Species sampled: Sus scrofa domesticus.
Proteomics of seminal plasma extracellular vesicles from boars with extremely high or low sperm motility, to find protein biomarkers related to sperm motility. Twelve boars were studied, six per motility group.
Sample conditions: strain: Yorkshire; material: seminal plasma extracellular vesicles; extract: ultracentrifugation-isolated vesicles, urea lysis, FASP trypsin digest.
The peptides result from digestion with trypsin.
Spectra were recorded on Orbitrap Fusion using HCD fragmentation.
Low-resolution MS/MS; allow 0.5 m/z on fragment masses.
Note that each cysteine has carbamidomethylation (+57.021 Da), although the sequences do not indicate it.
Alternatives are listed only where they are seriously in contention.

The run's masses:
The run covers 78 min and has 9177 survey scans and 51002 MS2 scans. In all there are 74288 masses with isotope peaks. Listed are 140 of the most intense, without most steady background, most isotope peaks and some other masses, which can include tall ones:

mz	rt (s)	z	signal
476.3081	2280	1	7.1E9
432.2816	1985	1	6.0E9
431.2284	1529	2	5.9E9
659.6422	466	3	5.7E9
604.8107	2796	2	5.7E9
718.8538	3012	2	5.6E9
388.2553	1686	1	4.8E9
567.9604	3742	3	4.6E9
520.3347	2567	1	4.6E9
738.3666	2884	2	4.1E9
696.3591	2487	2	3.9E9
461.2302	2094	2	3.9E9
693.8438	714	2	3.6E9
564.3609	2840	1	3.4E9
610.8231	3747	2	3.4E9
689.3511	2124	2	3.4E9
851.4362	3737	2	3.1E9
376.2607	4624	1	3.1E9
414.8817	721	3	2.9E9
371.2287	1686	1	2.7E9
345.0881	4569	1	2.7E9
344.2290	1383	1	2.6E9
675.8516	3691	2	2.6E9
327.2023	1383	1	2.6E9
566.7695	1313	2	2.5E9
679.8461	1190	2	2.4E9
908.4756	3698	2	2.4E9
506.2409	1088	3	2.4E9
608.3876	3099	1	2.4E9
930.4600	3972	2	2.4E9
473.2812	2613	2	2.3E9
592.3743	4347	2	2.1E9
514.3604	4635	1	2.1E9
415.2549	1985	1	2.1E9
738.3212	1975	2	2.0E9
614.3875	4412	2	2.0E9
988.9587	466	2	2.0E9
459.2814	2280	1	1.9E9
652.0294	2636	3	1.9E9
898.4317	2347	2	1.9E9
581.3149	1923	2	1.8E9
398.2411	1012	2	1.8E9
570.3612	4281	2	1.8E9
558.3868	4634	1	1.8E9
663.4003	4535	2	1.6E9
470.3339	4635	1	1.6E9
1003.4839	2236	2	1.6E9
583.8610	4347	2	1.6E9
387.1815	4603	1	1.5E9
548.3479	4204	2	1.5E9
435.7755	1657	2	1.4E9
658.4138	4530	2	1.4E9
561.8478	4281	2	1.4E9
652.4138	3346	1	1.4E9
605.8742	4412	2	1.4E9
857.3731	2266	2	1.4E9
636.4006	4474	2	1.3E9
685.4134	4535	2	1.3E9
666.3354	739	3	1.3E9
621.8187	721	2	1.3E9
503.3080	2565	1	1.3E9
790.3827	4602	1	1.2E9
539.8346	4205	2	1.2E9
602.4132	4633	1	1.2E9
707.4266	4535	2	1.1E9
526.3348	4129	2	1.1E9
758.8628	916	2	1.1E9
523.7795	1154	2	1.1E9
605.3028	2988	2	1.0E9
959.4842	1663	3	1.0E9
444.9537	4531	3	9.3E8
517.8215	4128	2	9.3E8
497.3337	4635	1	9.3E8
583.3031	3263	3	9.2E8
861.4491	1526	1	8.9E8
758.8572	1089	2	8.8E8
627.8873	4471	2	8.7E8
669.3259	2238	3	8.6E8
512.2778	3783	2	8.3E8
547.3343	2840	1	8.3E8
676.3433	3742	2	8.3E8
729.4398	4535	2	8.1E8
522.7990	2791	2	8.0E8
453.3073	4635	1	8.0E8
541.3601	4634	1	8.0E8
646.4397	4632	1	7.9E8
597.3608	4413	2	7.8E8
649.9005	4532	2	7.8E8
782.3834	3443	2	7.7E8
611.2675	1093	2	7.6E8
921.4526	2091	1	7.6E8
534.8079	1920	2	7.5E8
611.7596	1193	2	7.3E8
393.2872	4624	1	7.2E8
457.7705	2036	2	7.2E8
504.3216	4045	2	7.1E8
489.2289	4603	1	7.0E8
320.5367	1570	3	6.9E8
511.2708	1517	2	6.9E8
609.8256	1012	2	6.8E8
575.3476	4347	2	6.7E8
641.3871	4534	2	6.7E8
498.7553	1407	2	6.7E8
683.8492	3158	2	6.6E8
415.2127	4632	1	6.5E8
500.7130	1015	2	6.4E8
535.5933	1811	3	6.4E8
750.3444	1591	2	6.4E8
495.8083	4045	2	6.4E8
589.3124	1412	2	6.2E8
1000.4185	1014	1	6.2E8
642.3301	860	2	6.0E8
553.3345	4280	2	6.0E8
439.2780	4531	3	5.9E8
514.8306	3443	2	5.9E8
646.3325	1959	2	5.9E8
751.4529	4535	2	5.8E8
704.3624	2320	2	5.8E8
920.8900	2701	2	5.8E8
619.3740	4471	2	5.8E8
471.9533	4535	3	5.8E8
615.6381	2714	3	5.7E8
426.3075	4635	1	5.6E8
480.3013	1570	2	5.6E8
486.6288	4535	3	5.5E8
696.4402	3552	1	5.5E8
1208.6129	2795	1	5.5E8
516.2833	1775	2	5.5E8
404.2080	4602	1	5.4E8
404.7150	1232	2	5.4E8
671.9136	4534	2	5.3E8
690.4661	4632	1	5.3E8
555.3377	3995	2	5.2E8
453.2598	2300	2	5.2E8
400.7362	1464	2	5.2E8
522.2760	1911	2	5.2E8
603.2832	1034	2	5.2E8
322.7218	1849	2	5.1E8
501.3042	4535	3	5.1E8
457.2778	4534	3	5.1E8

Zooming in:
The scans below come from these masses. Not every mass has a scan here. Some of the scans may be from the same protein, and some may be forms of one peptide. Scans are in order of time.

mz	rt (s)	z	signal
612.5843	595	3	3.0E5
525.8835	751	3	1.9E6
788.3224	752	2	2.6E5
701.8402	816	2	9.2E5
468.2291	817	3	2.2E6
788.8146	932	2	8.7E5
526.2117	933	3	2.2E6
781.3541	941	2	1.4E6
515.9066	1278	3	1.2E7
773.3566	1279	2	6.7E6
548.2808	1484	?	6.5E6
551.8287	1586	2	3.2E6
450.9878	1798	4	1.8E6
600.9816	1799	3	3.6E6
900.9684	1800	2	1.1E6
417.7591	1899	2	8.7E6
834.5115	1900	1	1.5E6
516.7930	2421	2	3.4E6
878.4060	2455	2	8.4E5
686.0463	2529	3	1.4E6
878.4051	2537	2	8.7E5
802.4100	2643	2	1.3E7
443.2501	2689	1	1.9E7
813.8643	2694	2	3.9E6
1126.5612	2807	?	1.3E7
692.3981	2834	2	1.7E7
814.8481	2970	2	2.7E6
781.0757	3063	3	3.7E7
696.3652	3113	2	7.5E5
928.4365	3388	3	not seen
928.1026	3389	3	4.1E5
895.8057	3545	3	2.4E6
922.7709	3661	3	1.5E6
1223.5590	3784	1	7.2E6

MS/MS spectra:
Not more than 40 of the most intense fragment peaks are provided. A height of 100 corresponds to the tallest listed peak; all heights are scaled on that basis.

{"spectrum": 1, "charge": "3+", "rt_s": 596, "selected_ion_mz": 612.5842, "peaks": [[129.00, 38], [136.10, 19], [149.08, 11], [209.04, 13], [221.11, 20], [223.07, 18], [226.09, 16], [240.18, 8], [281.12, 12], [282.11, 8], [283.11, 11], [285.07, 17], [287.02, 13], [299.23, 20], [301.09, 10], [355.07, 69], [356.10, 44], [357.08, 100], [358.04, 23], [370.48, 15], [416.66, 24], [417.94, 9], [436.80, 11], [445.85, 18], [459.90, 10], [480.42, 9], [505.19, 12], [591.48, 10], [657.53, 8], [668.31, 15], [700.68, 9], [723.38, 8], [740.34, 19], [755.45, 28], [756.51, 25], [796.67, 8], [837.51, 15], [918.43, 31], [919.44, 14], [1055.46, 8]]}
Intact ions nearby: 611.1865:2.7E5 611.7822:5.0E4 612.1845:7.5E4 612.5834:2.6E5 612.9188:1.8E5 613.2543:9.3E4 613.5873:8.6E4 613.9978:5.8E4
Shortlist: {"DKM[+15.9949]MN[+0.9840]GSHYSYSENR": "45%", "DKMM[+15.9949]N[+0.9840]GSHYSYSENR": "45%"}
The peaks do not settle the modification site.
From: Parkinson disease protein 7 homolog (PARK7, Q0R678)
Fragment assignments (top candidate):
ion	m/z
y4	505.19
y5	668.31
y6	755.45
y8	1055.46
y12 2+	723.38
y13 2+	796.67
y10-H2O 2+	591.48
b2-H2O	226.09
y7 2+ or b8 2+	459.90
b11-H2O 2+ or y11 2+	657.53
y7 or b8	918.43
imm. Y	136.10

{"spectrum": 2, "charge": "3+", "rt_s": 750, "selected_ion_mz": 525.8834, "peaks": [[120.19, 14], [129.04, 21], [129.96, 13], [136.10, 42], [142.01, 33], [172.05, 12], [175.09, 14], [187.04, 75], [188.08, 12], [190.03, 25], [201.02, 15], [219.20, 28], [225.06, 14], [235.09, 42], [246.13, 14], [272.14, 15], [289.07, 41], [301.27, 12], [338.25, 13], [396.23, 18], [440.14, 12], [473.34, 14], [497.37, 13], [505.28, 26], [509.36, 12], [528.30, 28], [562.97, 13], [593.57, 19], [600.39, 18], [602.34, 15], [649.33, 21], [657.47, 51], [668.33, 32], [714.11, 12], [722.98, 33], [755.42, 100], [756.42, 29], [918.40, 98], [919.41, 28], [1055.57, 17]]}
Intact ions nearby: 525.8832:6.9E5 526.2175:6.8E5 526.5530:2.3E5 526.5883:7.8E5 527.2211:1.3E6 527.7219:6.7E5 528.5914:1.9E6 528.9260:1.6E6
Shortlist: {"MMNGSHYSYSENR": "99%"}
From: Parkinson disease protein 7 homolog (PARK7, Q0R678)
Fragment assignments:
ion	m/z
y1	175.09
y2	289.07
y4	505.28
y5	668.33
y6	755.42
y7	918.40
y8	1055.57
y8 2+	528.30
y10 2+	600.39
y11 2+	657.47
y12 2+	722.98
y2-NH3	272.14
y9-H2O 2+	562.97
a2	235.09
imm. Y	136.10
y6 isotope	756.42
y7 isotope	919.41

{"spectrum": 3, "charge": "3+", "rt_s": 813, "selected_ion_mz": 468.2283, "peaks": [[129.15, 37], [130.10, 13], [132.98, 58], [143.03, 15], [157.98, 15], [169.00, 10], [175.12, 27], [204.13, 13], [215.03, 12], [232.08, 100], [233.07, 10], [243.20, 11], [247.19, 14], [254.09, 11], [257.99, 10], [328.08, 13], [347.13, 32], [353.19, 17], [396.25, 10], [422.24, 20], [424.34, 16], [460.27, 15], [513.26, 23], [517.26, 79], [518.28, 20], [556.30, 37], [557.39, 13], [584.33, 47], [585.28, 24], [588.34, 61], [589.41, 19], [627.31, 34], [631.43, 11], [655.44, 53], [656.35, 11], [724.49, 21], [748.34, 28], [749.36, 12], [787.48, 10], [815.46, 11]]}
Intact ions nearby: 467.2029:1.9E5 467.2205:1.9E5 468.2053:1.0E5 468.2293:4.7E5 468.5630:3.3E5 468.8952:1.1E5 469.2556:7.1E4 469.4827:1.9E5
Shortlist: {"RPVCAACAGLDGR": "99%"}
From: B-box and SPRY domain containing (BSPRY, A0A8D1BXD8)
Fragment assignments:
ion	m/z
y1	175.12
y2	232.08
y3	347.13
y4	460.27
y5	517.26
y6	588.34
y7	748.34
b2	254.09
b3	353.19
b4	513.26
b5	584.33
b6	655.44
b6 2+	328.08
b7	815.46
a1	129.15
a5	556.30
y5 isotope	518.28
y6 isotope	589.41
b6 isotope	656.35
y7 isotope	749.36

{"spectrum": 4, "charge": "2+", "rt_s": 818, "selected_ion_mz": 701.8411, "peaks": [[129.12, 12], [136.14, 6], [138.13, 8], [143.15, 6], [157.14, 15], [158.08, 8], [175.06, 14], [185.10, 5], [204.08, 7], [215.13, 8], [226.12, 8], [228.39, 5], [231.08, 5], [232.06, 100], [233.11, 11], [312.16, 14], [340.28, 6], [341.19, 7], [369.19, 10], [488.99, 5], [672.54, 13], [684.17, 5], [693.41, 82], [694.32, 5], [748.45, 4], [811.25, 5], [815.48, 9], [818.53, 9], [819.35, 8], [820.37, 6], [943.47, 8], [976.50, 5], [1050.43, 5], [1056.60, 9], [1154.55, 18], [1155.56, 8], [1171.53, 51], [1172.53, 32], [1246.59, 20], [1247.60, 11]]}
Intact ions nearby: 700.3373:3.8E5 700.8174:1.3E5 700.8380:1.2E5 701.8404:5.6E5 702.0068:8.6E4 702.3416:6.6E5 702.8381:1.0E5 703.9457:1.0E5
Same neutral mass as scan 3, in a different charge state and at about the same time. Shared peaks include scan 3's b7, y1, y2 and y7.
Shortlist: {"RPVCAACAGLDGR": "99%"}
From: B-box and SPRY domain containing (BSPRY, A0A8D1BXD8)
Fragment assignments:
ion	m/z
y1	175.06
y2	232.06
y7	748.45
y10	1050.43
y12	1246.59
b7	815.48
b9	943.47
b10	1056.60
b11	1171.53
y1-H2O	157.14
y2-NH3	215.13
b11-NH3	1154.55
a1	129.12
a2	226.12
b11-NH3 isotope	1155.56
b11 isotope	1172.53
y12 isotope	1247.60

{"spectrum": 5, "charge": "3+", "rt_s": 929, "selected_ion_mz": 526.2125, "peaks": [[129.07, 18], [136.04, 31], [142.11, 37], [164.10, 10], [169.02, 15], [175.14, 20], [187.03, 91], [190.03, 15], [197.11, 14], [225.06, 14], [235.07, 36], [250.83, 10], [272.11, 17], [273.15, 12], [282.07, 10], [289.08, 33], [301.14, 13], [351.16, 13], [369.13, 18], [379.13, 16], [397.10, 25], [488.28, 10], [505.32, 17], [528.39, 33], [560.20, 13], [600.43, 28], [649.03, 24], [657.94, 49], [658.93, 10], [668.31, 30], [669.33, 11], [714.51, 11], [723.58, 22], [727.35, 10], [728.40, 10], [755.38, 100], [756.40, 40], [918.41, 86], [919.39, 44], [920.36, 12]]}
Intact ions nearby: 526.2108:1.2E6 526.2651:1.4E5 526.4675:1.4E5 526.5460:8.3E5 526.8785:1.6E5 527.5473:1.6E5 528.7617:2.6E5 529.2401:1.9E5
Against scan 2, the neutral mass is about 0.99 Da heavier. Recurring here: scan 2's y2, y4, y5, y6, y7, y8 2+, y10 2+ and y11 2+.
Shortlist: {"MMN[+0.9840]GSHYSYSENR": "98%"}
From: Parkinson disease protein 7 homolog (PARK7, Q0R678)
Fragment assignments:
ion	m/z
y1	175.14
y2	289.08
y4	505.32
y5	668.31
y6	755.38
y7	918.41
y8 2+	528.39
y10 2+	600.43
y11 2+	657.94
y12 2+	723.58
y2-NH3	272.11
y4-NH3	488.28
y11-H2O 2+	649.03
y12-H2O 2+	714.51
a2	235.07
imm. Y	136.04
y5 isotope	669.33
y6 isotope	756.40
y7 isotope	919.39

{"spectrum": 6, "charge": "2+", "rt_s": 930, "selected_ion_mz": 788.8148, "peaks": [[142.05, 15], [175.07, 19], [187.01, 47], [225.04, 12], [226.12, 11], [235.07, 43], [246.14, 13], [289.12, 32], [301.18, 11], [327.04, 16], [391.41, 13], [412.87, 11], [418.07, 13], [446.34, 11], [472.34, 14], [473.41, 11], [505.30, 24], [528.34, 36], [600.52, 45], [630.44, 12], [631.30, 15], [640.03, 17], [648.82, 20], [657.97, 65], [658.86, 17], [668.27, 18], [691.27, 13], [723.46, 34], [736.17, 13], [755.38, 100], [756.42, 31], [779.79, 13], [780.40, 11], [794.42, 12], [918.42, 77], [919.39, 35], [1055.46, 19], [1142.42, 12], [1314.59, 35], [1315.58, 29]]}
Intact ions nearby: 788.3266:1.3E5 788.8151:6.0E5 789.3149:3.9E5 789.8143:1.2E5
The same neutral mass as scan 5, in a different charge state and at about the same time. Recurring here: that scan's y4, y5, y6, y7, y8 2+, y10 2+, y11 2+ and y12 2+.
Shortlist: {"MMN[+0.9840]GSHYSYSENR": "98%"}
From: Parkinson disease protein 7 homolog (PARK7, Q0R678)
Fragment assignments:
ion	m/z
y1	175.07
y2	289.12
y4	505.30
y5	668.27
y6	755.38
y7	918.42
y8	1055.46
y8 2+	528.34
y10 2+	600.52
y11	1314.59
y11 2+	657.97
y12 2+	723.46
y11-H2O 2+	648.82
b4-NH3	418.07
a2	235.07
y9 or b10-NH3	1142.42
prec-H2O 2+	779.79
y6 isotope	756.42
y7 isotope	919.39
y11 isotope	1315.58

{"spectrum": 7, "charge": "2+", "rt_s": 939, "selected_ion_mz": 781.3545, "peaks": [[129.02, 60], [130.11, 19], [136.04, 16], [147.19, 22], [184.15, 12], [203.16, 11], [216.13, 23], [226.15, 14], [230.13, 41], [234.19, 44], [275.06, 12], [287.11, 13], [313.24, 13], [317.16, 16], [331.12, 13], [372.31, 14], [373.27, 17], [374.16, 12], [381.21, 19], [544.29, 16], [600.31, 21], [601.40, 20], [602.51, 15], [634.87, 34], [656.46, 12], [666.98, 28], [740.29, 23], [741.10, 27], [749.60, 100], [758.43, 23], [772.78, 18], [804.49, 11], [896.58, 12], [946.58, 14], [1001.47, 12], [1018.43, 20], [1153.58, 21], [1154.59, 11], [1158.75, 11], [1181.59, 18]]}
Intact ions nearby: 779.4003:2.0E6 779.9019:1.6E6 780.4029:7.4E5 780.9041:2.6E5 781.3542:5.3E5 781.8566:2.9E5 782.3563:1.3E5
Shortlist: {"NDGSLDRPYYM[+15.9949]SK": "99%"}
From: Choline transporter-like protein 4 (SLC44A4, A5PF08)
Fragment assignments:
ion	m/z
y1	147.19
y2	234.19
y3	381.21
y4	544.29
y6	804.49
y11 2+	666.98
b2	230.13
b3	287.11
b4	374.16
b7	758.43
b9	1018.43
b10	1181.59
y1-H2O	129.02
y2-H2O	216.13
b7-H2O	740.29
b9-NH3	1001.47
a10	1153.58
imm. Y	136.04

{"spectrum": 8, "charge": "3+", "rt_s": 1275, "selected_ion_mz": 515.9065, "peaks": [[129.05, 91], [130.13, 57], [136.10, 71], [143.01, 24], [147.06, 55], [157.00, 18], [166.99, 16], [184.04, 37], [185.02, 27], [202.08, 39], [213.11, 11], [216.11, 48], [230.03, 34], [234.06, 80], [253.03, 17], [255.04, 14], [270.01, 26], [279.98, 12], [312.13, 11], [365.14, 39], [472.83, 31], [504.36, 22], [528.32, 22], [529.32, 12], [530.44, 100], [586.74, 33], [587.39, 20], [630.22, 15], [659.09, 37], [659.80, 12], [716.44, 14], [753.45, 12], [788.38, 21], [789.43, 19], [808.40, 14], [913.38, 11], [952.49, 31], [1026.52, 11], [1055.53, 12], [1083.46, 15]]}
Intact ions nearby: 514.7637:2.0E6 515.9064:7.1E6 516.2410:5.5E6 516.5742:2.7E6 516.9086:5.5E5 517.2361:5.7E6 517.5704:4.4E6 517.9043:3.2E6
Against scan 7, the neutral mass is about 16.00 Da lighter. Recurring here: scan 7's b2, y1 and y2. Moved by the same mass, divided by the ion's charge: that scan's y3 to 365.14, y4 to 528.32, y6 to 788.38, y11 2+ to 659.09.
Shortlist: {"NDGSLDRPYYMSK": "99%"}
From: Choline transporter-like protein 4 (SLC44A4, A5PF08)
Fragment assignments:
ion	m/z
y1	147.06
y2	234.06
y3	365.14
y4	528.32
y6	788.38
y7 2+	472.83
y8 2+	530.44
y9 2+	586.74
y10 2+	630.22
y11 2+	659.09
y12 2+	716.44
b2	230.03
y1-H2O	129.05
y2-H2O	216.11
b2-NH3	213.11
b3-NH3	270.01
a2	202.08
imm. Y	136.10

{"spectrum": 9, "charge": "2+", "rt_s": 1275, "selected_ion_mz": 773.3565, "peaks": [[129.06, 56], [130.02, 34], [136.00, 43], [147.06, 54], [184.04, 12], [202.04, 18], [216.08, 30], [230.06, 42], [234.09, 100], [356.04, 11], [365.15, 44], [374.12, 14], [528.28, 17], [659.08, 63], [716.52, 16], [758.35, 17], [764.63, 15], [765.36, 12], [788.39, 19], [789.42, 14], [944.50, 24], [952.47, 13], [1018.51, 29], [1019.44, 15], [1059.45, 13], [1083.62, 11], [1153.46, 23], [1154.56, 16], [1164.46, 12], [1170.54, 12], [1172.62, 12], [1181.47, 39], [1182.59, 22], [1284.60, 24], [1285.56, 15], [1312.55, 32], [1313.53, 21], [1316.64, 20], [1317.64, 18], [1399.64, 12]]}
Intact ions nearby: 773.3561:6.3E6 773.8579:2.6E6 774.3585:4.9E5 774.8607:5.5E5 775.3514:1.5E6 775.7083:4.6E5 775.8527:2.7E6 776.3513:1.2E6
Same neutral mass as scan 8, in a different charge state and at about the same time. Shared peaks include that scan's b2, y1, y2, y3, y4, y6, y11 2+ and y12 2+.
Shortlist: {"NDGSLDRPYYMSK": "99%"}
From: Choline transporter-like protein 4 (SLC44A4, A5PF08)
Fragment assignments:
ion	m/z
y1	147.06
y2	234.09
y3	365.15
y4	528.28
y6	788.39
y7	944.50
y8	1059.45
y9	1172.62
y11	1316.64
y11 2+	659.08
y12 2+	716.52
b2	230.06
b4	374.12
b7	758.35
b9	1018.51
b10	1181.47
b11	1312.55
b12	1399.64
y1-H2O	129.06
y2-H2O	216.08
b4-H2O	356.04
b10-NH3	1164.46
a2	202.04
a11	1284.60
prec-H2O 2+	764.63
imm. Y	136.00
b9 isotope	1019.44
b10 isotope	1182.59
b11 isotope	1313.53
y11 isotope	1317.64

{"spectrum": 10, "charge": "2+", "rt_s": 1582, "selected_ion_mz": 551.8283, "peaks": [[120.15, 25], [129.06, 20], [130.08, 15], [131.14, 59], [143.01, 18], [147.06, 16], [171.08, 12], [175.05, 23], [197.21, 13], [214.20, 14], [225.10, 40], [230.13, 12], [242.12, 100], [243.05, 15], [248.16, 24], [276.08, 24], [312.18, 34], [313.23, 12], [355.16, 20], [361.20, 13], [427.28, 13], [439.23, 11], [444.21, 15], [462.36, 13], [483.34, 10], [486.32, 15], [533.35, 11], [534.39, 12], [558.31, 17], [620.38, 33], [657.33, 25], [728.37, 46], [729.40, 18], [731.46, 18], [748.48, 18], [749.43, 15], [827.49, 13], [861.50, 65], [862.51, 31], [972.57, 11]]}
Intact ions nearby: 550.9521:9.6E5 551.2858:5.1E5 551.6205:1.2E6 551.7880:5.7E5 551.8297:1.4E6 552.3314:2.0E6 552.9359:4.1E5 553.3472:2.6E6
Shortlist: {"LQLQSATITK": "99%"}
From: B-box and SPRY domain containing (BSPRY, A0A8D1BXD8)
Fragment assignments:
ion	m/z
y1	147.06
y2	248.16
y3	361.20
y4	462.36
y5	533.35
y6	620.38
y7	748.48
y8	861.50
b2	242.12
b3	355.16
b4	483.34
y1-H2O	129.06
y2-H2O	230.13
y4-H2O	444.21
y9-NH3	972.57
b2-NH3	225.10
a2	214.20
a8	827.49
y8 isotope	862.51

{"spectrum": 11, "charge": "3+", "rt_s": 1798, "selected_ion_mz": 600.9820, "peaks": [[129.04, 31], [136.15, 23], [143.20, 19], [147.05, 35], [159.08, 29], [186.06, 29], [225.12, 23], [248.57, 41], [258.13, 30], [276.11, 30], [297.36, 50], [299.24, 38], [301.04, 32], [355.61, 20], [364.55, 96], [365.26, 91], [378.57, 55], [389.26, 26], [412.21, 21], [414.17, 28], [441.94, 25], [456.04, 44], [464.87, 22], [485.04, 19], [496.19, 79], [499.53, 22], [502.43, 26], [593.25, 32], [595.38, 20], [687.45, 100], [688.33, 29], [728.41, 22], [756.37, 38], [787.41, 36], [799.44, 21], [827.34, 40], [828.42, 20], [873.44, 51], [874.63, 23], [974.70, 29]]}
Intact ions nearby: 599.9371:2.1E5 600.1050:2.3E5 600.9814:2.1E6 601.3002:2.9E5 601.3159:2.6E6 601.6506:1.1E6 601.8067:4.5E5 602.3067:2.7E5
Shortlist: {"SHRDPYATSVGQLIEK": "99%"}
From: Target of myb1 like 1 membrane trafficking protein (TOM1L1, A0A4X1VD27)
Fragment assignments:
ion	m/z
y1	147.05
y2	276.11
y3	389.26
y4	502.43
y6	687.45
y8	873.44
b2	225.12
b4	496.19
b4 2+	248.57
b5	593.25
b5 2+	297.36
b6	756.37
b6 2+	378.57
b7	827.34
b7 2+	414.17
b8 2+	464.87
y1-H2O	129.04
a6	728.41
a7	799.44
imm. Y	136.15
y6 isotope	688.33
b7 isotope	828.42
y8 isotope	874.63

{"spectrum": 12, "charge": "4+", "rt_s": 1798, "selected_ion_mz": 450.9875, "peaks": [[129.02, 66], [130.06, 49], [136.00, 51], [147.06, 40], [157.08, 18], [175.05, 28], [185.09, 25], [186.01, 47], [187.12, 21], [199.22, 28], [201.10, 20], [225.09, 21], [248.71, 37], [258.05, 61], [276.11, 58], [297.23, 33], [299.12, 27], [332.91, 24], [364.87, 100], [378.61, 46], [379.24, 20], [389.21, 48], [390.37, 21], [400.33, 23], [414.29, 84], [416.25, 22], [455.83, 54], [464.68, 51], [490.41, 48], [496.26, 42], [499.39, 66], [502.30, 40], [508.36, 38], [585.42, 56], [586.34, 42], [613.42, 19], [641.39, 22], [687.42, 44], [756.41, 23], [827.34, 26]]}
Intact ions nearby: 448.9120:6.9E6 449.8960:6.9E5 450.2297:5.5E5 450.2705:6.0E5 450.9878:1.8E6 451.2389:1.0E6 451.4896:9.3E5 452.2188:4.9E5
The same neutral mass as scan 11, in a different charge state and at about the same time. The peaks in common include that scan's b7, b7 2+, b8 2+, y1, y2, y3, y4 and y6.
Shortlist: {"SHRDPYATSVGQLIEK": "99%"}
From: Target of myb1 like 1 membrane trafficking protein (TOM1L1, A0A4X1VD27)
Fragment assignments:
ion	m/z
y1	147.06
y2	276.11
y3	389.21
y4	502.30
y6	687.42
b2	225.09
b4	496.26
b4 2+	248.71
b5 2+	297.23
b6	756.41
b6 2+	378.61
b7	827.34
b7 2+	414.29
b8 2+	464.68
b9 2+	508.36
y5-NH3	613.42
b12-H2O 2+	641.39
imm. Y	136.00

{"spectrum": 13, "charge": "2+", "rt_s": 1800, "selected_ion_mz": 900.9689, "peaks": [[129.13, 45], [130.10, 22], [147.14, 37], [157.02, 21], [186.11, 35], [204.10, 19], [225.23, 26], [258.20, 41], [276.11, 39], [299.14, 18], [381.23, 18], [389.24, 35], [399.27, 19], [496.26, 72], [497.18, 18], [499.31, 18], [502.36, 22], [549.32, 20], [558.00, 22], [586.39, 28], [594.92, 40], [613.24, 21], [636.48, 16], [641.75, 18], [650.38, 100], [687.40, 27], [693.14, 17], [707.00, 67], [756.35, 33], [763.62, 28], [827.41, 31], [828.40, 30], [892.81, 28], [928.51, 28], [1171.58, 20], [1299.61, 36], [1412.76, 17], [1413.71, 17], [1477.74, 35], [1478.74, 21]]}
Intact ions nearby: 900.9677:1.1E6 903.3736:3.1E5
Same neutral mass as scan 11, in a different charge state and at about the same time. The peaks in common include scan 11's b4, b6, b7, y1, y2, y3, y4 and y6.
Shortlist: {"SHRDPYATSVGQLIEK": "99%"}
From: Target of myb1 like 1 membrane trafficking protein (TOM1L1, A0A4X1VD27)
Fragment assignments:
ion	m/z
y1	147.14
y2	276.11
y3	389.24
y4	502.36
y6	687.40
b2	225.23
b3	381.23
b4	496.26
b6	756.35
b7	827.41
b8	928.51
b10 2+	558.00
b11	1171.58
b11 2+	586.39
b12	1299.61
b12 2+	650.38
b13	1412.76
b13 2+	707.00
b14 2+	763.62
y1-H2O	129.13
y2-H2O	258.20
prec-NH3 2+	892.81
b4 isotope	497.18
b13 isotope	1413.71

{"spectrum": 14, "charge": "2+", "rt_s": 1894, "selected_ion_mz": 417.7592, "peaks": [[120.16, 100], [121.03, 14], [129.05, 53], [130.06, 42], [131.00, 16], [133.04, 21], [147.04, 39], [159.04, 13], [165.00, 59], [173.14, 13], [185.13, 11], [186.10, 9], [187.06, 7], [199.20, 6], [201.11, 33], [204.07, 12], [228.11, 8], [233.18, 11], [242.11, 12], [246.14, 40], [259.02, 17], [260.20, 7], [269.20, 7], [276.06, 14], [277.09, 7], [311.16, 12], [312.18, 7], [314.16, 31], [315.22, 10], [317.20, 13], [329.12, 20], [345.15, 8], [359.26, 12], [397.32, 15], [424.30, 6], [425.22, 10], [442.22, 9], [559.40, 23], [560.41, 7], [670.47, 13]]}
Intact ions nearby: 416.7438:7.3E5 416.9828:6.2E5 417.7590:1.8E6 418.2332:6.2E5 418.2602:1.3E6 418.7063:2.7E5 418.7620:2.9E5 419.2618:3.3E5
Shortlist: {"FQSLIVK": "95%"}
From: Target of myb1 like 1 membrane trafficking protein (TOM1L1, A0A4X1VD27)
Fragment assignments:
ion	m/z
y1	147.04
y2	246.14
y3	359.26
y5	559.40
b2	276.06
y1-H2O	129.05
y2-H2O	228.11
b2-NH3	259.02
b3-H2O	345.15
y6-NH3 or b6-H2O	670.47
y5 isotope	560.41

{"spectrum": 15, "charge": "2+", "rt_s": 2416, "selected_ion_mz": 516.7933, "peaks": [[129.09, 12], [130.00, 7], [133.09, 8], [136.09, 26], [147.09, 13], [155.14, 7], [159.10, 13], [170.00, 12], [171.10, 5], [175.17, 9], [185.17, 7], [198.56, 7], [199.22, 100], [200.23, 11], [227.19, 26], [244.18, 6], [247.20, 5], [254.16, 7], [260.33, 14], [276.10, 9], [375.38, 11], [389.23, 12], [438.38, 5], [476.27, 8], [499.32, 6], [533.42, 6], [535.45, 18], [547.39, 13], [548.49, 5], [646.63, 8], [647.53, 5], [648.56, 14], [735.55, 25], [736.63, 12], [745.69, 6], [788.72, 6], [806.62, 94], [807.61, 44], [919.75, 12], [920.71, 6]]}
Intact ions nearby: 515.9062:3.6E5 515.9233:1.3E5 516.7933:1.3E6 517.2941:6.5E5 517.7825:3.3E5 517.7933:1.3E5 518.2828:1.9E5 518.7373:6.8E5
Shortlist: {"IIASLCDLK": "99%"}
From: Hydroxymethylglutaryl-CoA synthase (HMGCS1, A0A8D0V1C7)
Fragment assignments:
ion	m/z
y1	147.09
y2	260.33
y3	375.38
y4	535.45
y5	648.56
y6	735.55
y7	806.62
y8	919.75
b2	227.19
y7-H2O	788.72
a2	199.22
a7	745.69
y6 isotope	736.63
y7 isotope	807.61
y8 isotope	920.71

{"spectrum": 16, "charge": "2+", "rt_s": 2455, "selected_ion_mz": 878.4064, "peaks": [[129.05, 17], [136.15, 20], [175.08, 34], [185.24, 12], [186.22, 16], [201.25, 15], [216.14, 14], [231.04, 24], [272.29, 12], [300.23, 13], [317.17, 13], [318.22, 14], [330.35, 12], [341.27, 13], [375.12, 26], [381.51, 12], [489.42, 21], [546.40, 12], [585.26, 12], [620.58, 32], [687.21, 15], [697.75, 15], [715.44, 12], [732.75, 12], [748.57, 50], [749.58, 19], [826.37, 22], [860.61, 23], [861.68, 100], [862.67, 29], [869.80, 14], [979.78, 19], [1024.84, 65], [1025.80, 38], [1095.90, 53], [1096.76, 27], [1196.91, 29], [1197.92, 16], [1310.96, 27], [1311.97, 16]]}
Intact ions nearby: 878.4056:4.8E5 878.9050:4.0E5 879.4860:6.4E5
Shortlist: {"DDSQNTAYLQMNSLR": "85%", "none of these": "15%"}
Fragment assignments:
ion	m/z
y1	175.08
y4	489.42
y5	620.58
y6	748.57
y7	861.68
y8	1024.84
y9	1095.90
y10	1196.91
y11	1310.96
b2	231.04
b3	318.22
b3-H2O	300.23
b7-NH3	715.44
prec-H2O 2+	869.80
imm. Y	136.15
y6 isotope	749.58
y7 isotope	862.67
y8 isotope	1025.80
y9 isotope	1096.76
y10 isotope	1197.92
y11 isotope	1311.97

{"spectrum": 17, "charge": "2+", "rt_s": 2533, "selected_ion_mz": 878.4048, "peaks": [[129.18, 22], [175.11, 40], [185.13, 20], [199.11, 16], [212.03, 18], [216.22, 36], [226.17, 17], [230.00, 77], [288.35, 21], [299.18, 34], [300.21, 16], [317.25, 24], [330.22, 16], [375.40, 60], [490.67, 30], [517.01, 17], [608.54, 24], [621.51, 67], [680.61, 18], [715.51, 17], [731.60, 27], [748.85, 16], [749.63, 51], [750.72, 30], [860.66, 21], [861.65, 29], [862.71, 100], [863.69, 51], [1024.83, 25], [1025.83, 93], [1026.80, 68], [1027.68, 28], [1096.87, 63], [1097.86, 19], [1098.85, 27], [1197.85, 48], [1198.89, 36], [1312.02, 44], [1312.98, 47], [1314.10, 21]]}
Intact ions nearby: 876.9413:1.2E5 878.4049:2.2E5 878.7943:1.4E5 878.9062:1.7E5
Shortlist: {"DNSQNTAYLQMN[+0.9840]SLR": "98%"}
From: IgG heavy chain (IGHG, L8B0U3)
Fragment assignments:
ion	m/z
y1	175.11
y2	288.35
y3	375.40
y4	490.67
y5	621.51
y6	749.63
y7	862.71
y8	1025.83
y9	1096.87
y10	1197.85
y11	1312.02
b3	317.25
b7 or y6-H2O	731.60
y6 isotope	750.72
y7 isotope	863.69
y8 isotope	1026.80
y9 isotope	1097.86
y10 isotope	1198.89

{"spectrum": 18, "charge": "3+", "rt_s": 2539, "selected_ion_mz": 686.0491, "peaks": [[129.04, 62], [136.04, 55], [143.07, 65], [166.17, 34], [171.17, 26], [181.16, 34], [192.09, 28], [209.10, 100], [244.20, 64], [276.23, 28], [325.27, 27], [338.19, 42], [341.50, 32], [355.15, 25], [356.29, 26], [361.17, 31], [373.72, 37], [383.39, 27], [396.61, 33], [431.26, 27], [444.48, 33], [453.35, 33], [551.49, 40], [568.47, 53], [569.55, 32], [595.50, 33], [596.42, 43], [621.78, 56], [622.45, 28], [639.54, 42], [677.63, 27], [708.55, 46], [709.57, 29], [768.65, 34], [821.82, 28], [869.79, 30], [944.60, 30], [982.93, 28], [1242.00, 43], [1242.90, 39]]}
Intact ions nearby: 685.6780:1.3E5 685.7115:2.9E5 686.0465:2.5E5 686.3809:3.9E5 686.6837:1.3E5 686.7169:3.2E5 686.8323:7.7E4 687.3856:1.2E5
Shortlist: unidentified

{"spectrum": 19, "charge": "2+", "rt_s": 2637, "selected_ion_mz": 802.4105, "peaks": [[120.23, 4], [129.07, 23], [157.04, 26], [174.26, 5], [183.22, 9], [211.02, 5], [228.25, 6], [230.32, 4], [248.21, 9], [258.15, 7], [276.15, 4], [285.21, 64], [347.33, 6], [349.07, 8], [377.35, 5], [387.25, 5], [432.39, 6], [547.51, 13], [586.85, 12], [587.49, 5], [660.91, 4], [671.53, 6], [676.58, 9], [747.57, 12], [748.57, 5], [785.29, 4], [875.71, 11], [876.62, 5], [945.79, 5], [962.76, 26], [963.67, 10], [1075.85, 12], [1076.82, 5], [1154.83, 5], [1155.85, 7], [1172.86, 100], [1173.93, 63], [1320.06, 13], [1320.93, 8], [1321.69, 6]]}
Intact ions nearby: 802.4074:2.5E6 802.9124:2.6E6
Shortlist: {"GVQFPLSQAEAETAR": "99%"}
From: Target of myb1 like 1 membrane trafficking protein (TOM1L1, A0A4X1VD27)
Fragment assignments:
ion	m/z
y3	347.33
y5	547.51
y6	676.58
y7	747.57
y8	875.71
y9	962.76
y10	1075.85
y11	1172.86
y11 2+	586.85
y12	1320.06
b3	285.21
b4	432.39
y2-H2O	228.25
y9-NH3	945.79
y11-H2O	1154.83
y11-NH3	1155.85
imm. F	120.23
y7 isotope	748.57
y8 isotope	876.62
y9 isotope	963.67
y10 isotope	1076.82
y11 isotope	1173.93
y12 isotope	1320.93

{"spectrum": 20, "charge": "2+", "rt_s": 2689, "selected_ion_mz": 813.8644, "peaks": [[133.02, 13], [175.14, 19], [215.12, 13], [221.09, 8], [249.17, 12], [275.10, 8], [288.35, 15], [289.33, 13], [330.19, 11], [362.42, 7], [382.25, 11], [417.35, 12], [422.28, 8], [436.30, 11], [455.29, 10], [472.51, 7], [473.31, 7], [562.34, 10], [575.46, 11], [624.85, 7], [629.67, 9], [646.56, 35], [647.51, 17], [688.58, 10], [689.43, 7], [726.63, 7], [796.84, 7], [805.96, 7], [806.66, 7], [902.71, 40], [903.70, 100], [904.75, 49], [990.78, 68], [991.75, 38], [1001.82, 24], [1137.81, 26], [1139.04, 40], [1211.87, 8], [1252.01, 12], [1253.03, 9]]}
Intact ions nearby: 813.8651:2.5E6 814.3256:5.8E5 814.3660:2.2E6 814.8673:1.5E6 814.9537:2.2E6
Shortlist: {"GGTCNFSPCPLFNR": "99%"}
From: Beta-defensin 1 (DEFB1, Q6R953)
Fragment assignments:
ion	m/z
y1	175.14
y3	436.30
y5	646.56
y6	806.66
y7	903.70
y8	990.78
y9	1137.81
y10	1252.01
y5-NH3	629.67
b5-H2O	472.51
y5 isotope	647.51
y7 isotope	904.75
y8 isotope	991.75
y10 isotope	1253.03

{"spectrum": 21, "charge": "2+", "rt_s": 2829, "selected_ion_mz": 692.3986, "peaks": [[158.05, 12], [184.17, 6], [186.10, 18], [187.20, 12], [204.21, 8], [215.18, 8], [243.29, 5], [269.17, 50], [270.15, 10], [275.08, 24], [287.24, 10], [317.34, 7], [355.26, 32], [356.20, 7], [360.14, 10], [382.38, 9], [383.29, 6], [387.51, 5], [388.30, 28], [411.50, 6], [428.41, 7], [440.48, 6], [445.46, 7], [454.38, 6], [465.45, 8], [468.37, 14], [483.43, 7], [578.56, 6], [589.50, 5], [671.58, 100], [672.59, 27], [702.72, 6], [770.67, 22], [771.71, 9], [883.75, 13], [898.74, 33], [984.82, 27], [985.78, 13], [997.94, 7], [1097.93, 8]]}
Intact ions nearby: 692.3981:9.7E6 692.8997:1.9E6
Shortlist: {"NATITLVPEQIGK": "99%"}
From: Target of myb1 like 1 membrane trafficking protein (TOM1L1, A0A4X1VD27)
Fragment assignments:
ion	m/z
y2	204.21
y3	317.34
y4	445.46
y6	671.58
y7	770.67
y8	883.75
y9	984.82
y10	1097.93
b2	186.10
b3	287.24
y4-NH3	428.41
b3-H2O	269.17
b4-H2O	382.38
b5-H2O	483.43
a2	158.05
y6 isotope	672.59
y7 isotope	771.71
y9 isotope	985.78

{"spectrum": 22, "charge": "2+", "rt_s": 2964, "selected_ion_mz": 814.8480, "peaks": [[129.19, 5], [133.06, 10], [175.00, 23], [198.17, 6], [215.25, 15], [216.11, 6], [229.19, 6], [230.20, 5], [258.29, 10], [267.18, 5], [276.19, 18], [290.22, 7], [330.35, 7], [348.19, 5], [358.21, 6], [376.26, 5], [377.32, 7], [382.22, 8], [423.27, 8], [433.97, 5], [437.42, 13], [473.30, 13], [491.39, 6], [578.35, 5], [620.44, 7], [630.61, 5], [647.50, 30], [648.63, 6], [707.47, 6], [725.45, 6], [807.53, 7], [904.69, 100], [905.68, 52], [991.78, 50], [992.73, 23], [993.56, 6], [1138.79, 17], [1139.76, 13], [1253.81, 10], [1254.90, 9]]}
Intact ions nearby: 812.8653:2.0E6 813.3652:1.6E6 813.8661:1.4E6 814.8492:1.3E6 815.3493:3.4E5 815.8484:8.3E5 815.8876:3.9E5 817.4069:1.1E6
Shortlist: {"GGTCN[+0.9840]FSPCPLFN[+0.9840]R": "95%"}
From: Beta-defensin 1 (DEFB1, Q6R953)
Fragment assignments:
ion	m/z
y1	175.00
y2	290.22
y3	437.42
y5	647.50
y6	807.53
y7	904.69
y8	991.78
y9	1138.79
y10	1253.81
b4	376.26
b5	491.39
b7	725.45
y5-NH3	630.61
b3-H2O	198.17
b4-H2O	358.21
b5-H2O	473.30
b6-H2O	620.44
a4	348.19
y5 isotope	648.63
y7 isotope	905.68
y8 isotope	992.73
y9 isotope	1139.76
y10 isotope	1254.90

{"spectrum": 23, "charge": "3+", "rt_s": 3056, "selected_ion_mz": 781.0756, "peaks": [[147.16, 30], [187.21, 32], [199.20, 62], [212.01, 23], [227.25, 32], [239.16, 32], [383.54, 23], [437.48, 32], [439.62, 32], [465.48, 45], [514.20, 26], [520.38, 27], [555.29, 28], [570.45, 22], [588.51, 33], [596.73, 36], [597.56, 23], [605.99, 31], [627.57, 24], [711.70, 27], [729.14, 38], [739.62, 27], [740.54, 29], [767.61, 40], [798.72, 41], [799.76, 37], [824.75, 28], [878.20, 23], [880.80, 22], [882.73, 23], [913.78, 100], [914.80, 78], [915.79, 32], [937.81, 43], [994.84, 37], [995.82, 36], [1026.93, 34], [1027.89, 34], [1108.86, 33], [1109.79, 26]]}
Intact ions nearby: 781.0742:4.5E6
Shortlist: unassigned

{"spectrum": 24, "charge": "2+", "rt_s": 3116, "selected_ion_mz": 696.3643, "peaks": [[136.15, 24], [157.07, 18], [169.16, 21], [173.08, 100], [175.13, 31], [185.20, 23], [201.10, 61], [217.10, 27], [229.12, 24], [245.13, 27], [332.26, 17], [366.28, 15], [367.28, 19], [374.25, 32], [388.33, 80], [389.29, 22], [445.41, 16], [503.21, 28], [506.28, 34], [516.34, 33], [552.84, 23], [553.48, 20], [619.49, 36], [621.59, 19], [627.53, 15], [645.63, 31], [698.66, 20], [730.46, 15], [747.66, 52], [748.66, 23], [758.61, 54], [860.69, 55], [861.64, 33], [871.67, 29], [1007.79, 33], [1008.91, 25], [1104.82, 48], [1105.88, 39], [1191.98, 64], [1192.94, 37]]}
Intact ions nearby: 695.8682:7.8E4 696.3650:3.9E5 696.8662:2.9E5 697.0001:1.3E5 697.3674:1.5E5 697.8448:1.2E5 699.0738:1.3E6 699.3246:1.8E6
Shortlist: {"TVSPFLQLSEDR": "99%"}
From: B-box and SPRY domain containing (BSPRY, A0A8D1BXD8)
Fragment assignments:
ion	m/z
y1	175.13
y4	506.28
y5	619.49
y6	747.66
y6 2+	374.25
y7	860.69
y8	1007.79
y9	1104.82
y10	1191.98
b6	645.63
y6-NH3	730.46
b4-H2O	367.28
b6-H2O	627.53
y6 isotope	748.66
y7 isotope	861.64
y8 isotope	1008.91
y9 isotope	1105.88
y10 isotope	1192.94

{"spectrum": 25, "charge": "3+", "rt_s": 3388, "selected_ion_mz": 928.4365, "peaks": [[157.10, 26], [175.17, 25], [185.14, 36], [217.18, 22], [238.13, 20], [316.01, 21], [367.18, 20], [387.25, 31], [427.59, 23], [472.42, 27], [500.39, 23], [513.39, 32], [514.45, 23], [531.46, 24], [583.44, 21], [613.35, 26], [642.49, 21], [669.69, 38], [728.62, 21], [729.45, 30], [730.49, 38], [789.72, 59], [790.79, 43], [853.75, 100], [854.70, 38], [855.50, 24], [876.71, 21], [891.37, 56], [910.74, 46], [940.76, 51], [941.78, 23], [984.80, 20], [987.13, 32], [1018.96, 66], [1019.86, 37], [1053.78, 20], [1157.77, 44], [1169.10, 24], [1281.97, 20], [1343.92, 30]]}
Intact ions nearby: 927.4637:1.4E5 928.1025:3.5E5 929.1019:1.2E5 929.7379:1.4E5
Shortlist: {"EDANTSEPSAPSSDLLDLSPSPLM[+15.9949]HR as its M+1 isotope": "90%"}
From: Target of myb1 like 1 membrane trafficking protein (TOM1L1, A0A4X1VD27)
Fragment assignments:
ion	m/z
y1	175.17
y5	669.69
y7	853.75
y7 2+	427.59
y8	940.76
y9	1053.78
y11	1281.97
y16 2+	891.37
y19 2+	1018.96
b5	531.46
b5-H2O	513.39
b7-H2O	729.45
b7-NH3	730.49
a2	217.18
y7 isotope	854.70
y8 isotope	941.78

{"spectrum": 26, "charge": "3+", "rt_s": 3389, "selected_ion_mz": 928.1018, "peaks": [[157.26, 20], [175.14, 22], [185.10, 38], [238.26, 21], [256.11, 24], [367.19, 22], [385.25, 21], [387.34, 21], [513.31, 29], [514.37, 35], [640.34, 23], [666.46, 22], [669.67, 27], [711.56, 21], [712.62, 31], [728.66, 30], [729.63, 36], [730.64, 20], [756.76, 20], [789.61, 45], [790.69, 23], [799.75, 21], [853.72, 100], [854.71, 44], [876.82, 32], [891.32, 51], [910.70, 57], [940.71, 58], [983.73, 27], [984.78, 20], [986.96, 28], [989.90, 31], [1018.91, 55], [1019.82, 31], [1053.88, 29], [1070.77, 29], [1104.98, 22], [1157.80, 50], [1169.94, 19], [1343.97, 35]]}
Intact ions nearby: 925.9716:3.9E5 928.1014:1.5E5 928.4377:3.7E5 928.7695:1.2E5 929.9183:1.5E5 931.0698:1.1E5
Shortlist: {"EDANTSEPSAPSSDLLDLSPSPLM[+15.9949]HR": "90%"}
From: Target of myb1 like 1 membrane trafficking protein (TOM1L1, A0A4X1VD27)
Fragment assignments:
ion	m/z
y1	175.14
y5	669.67
y6	756.76
y7	853.72
y8	940.71
y9	1053.88
y16 2+	891.32
y19 2+	1018.91
b5-H2O	513.31
b5-NH3	514.37
y7 isotope	854.71

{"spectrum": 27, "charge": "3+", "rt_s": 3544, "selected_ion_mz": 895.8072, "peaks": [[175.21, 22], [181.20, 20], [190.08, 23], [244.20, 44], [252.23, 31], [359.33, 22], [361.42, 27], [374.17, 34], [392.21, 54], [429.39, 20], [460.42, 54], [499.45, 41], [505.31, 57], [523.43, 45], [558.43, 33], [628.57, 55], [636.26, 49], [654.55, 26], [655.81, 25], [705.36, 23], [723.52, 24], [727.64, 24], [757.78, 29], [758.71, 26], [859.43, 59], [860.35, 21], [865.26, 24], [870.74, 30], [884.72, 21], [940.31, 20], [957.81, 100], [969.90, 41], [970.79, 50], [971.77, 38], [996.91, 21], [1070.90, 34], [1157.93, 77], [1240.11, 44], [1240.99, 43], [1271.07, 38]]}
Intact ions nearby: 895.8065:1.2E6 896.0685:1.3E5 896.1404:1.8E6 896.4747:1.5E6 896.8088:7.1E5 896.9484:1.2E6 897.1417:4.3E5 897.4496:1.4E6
Shortlist: {"QETAQISPNPPPSVPTAPALSCVVPK": "30%", "none of these": "70%"}
From: Target of myb1 like 1 membrane trafficking protein (TOM1L1, A0A4X1VD27), if the peptide is right
Fragment assignments:
ion	m/z
y2	244.20
y9	970.79
y12	1240.11
y17 2+	859.43
b3	359.33
b5	558.43
b9	969.90
b6-NH3	654.55
y9 isotope	971.77
y12 isotope	1240.99

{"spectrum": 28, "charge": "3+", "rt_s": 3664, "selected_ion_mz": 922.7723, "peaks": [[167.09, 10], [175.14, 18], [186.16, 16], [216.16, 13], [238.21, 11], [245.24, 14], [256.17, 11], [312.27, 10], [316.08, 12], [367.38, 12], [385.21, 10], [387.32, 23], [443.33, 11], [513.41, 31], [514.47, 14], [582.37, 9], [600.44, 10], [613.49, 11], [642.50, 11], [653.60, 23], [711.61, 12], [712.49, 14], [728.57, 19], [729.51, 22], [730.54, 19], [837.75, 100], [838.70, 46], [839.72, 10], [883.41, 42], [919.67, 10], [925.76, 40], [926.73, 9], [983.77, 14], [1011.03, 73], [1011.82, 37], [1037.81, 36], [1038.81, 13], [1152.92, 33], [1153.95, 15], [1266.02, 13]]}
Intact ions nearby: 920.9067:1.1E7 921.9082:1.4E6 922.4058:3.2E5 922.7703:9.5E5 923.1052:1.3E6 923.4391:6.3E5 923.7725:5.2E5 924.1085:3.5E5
Compared with scan 26, this peptide measures about 15.99 Da lighter. Recurring here: that scan's y1. Shifted by that mass, divided by the ion's charge: that scan's y5 to 653.60, y7 to 837.75, y9 to 1037.81, y16 2+ to 883.41.
Shortlist: {"EDANTSEPSAPSSDLLDLSPSPLMHR": "90%"}
From: Target of myb1 like 1 membrane trafficking protein (TOM1L1, A0A4X1VD27)
Fragment assignments:
ion	m/z
y1	175.14
y2	312.27
y3	443.33
y5	653.60
y7	837.75
y9	1037.81
y10	1152.92
y11	1266.02
y16 2+	883.41
b2	245.24
b3	316.08
b5-H2O	513.41
b6-H2O	600.44
b7-H2O	729.51
b5-H2O isotope	514.47
y7 isotope	838.70
y9 isotope	1038.81
y10 isotope	1153.95

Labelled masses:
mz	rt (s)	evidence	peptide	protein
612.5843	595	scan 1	DKM[+15.9949]MN[+0.9840]GSHYSYSENR (site uncertain)	PARK7
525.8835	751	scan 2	MMNGSHYSYSENR	PARK7
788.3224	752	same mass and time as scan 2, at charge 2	MMNGSHYSYSENR	PARK7
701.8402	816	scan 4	RPVCAACAGLDGR	BSPRY
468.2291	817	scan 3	RPVCAACAGLDGR	BSPRY
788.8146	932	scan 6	MMN[+0.9840]GSHYSYSENR	PARK7
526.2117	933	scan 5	MMN[+0.9840]GSHYSYSENR	PARK7
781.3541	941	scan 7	NDGSLDRPYYM[+15.9949]SK	SLC44A4
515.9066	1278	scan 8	NDGSLDRPYYMSK	SLC44A4
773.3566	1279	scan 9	NDGSLDRPYYMSK	SLC44A4
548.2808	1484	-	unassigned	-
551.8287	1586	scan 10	LQLQSATITK	BSPRY
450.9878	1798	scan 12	SHRDPYATSVGQLIEK	TOM1L1
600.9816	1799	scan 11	SHRDPYATSVGQLIEK	TOM1L1
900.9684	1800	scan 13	SHRDPYATSVGQLIEK	TOM1L1
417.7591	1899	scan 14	FQSLIVK	TOM1L1
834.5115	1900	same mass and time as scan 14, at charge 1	FQSLIVK	TOM1L1
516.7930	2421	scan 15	IIASLCDLK	HMGCS1
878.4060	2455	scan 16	DDSQNTAYLQMNSLR	-
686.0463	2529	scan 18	unassigned	-
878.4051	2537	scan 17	DNSQNTAYLQMN[+0.9840]SLR	IGHG
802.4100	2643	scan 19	GVQFPLSQAEAETAR	TOM1L1
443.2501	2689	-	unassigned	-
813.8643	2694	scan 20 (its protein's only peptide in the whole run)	GGTCNFSPCPLFNR	DEFB1 (rests on one peptide)
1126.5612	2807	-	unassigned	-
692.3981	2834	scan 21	NATITLVPEQIGK	TOM1L1
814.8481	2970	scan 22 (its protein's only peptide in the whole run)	GGTCN[+0.9840]FSPCPLFN[+0.9840]R	DEFB1 (rests on one peptide)
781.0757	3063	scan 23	unassigned	-
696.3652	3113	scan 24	TVSPFLQLSEDR	BSPRY
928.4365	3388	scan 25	EDANTSEPSAPSSDLLDLSPSPLM[+15.9949]HR as its M+1 isotope	TOM1L1
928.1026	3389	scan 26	EDANTSEPSAPSSDLLDLSPSPLM[+15.9949]HR	TOM1L1
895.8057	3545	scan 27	QETAQISPNPPPSVPTAPALSCVVPK (only a guess)	TOM1L1, if the peptide is right
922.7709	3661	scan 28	EDANTSEPSAPSSDLLDLSPSPLMHR	TOM1L1
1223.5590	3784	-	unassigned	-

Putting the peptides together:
- Scans 1, 2, 5 and 6: 2 peptides of Parkinson disease protein 7 homolog (PARK7, Q0R678). These scans cover residues 131-145 of its 189 residues.
- Scans 3, 4, 10 and 24: 3 peptides of B-box and SPRY domain containing (BSPRY, A0A8D1BXD8). These scans cover residues 45-57, 84-93 and 245-256 of its 409 residues.
- Scans 11, 12, 13, 14, 19, 21, 25, 26 and 28: 5 peptides of Target of myb1 like 1 membrane trafficking protein (TOM1L1, A0A4X1VD27). These scans cover residues 6-21, 87-93, 150-164, 191-203 and 301-326 of its 475 residues. Scan 27 may belong here too.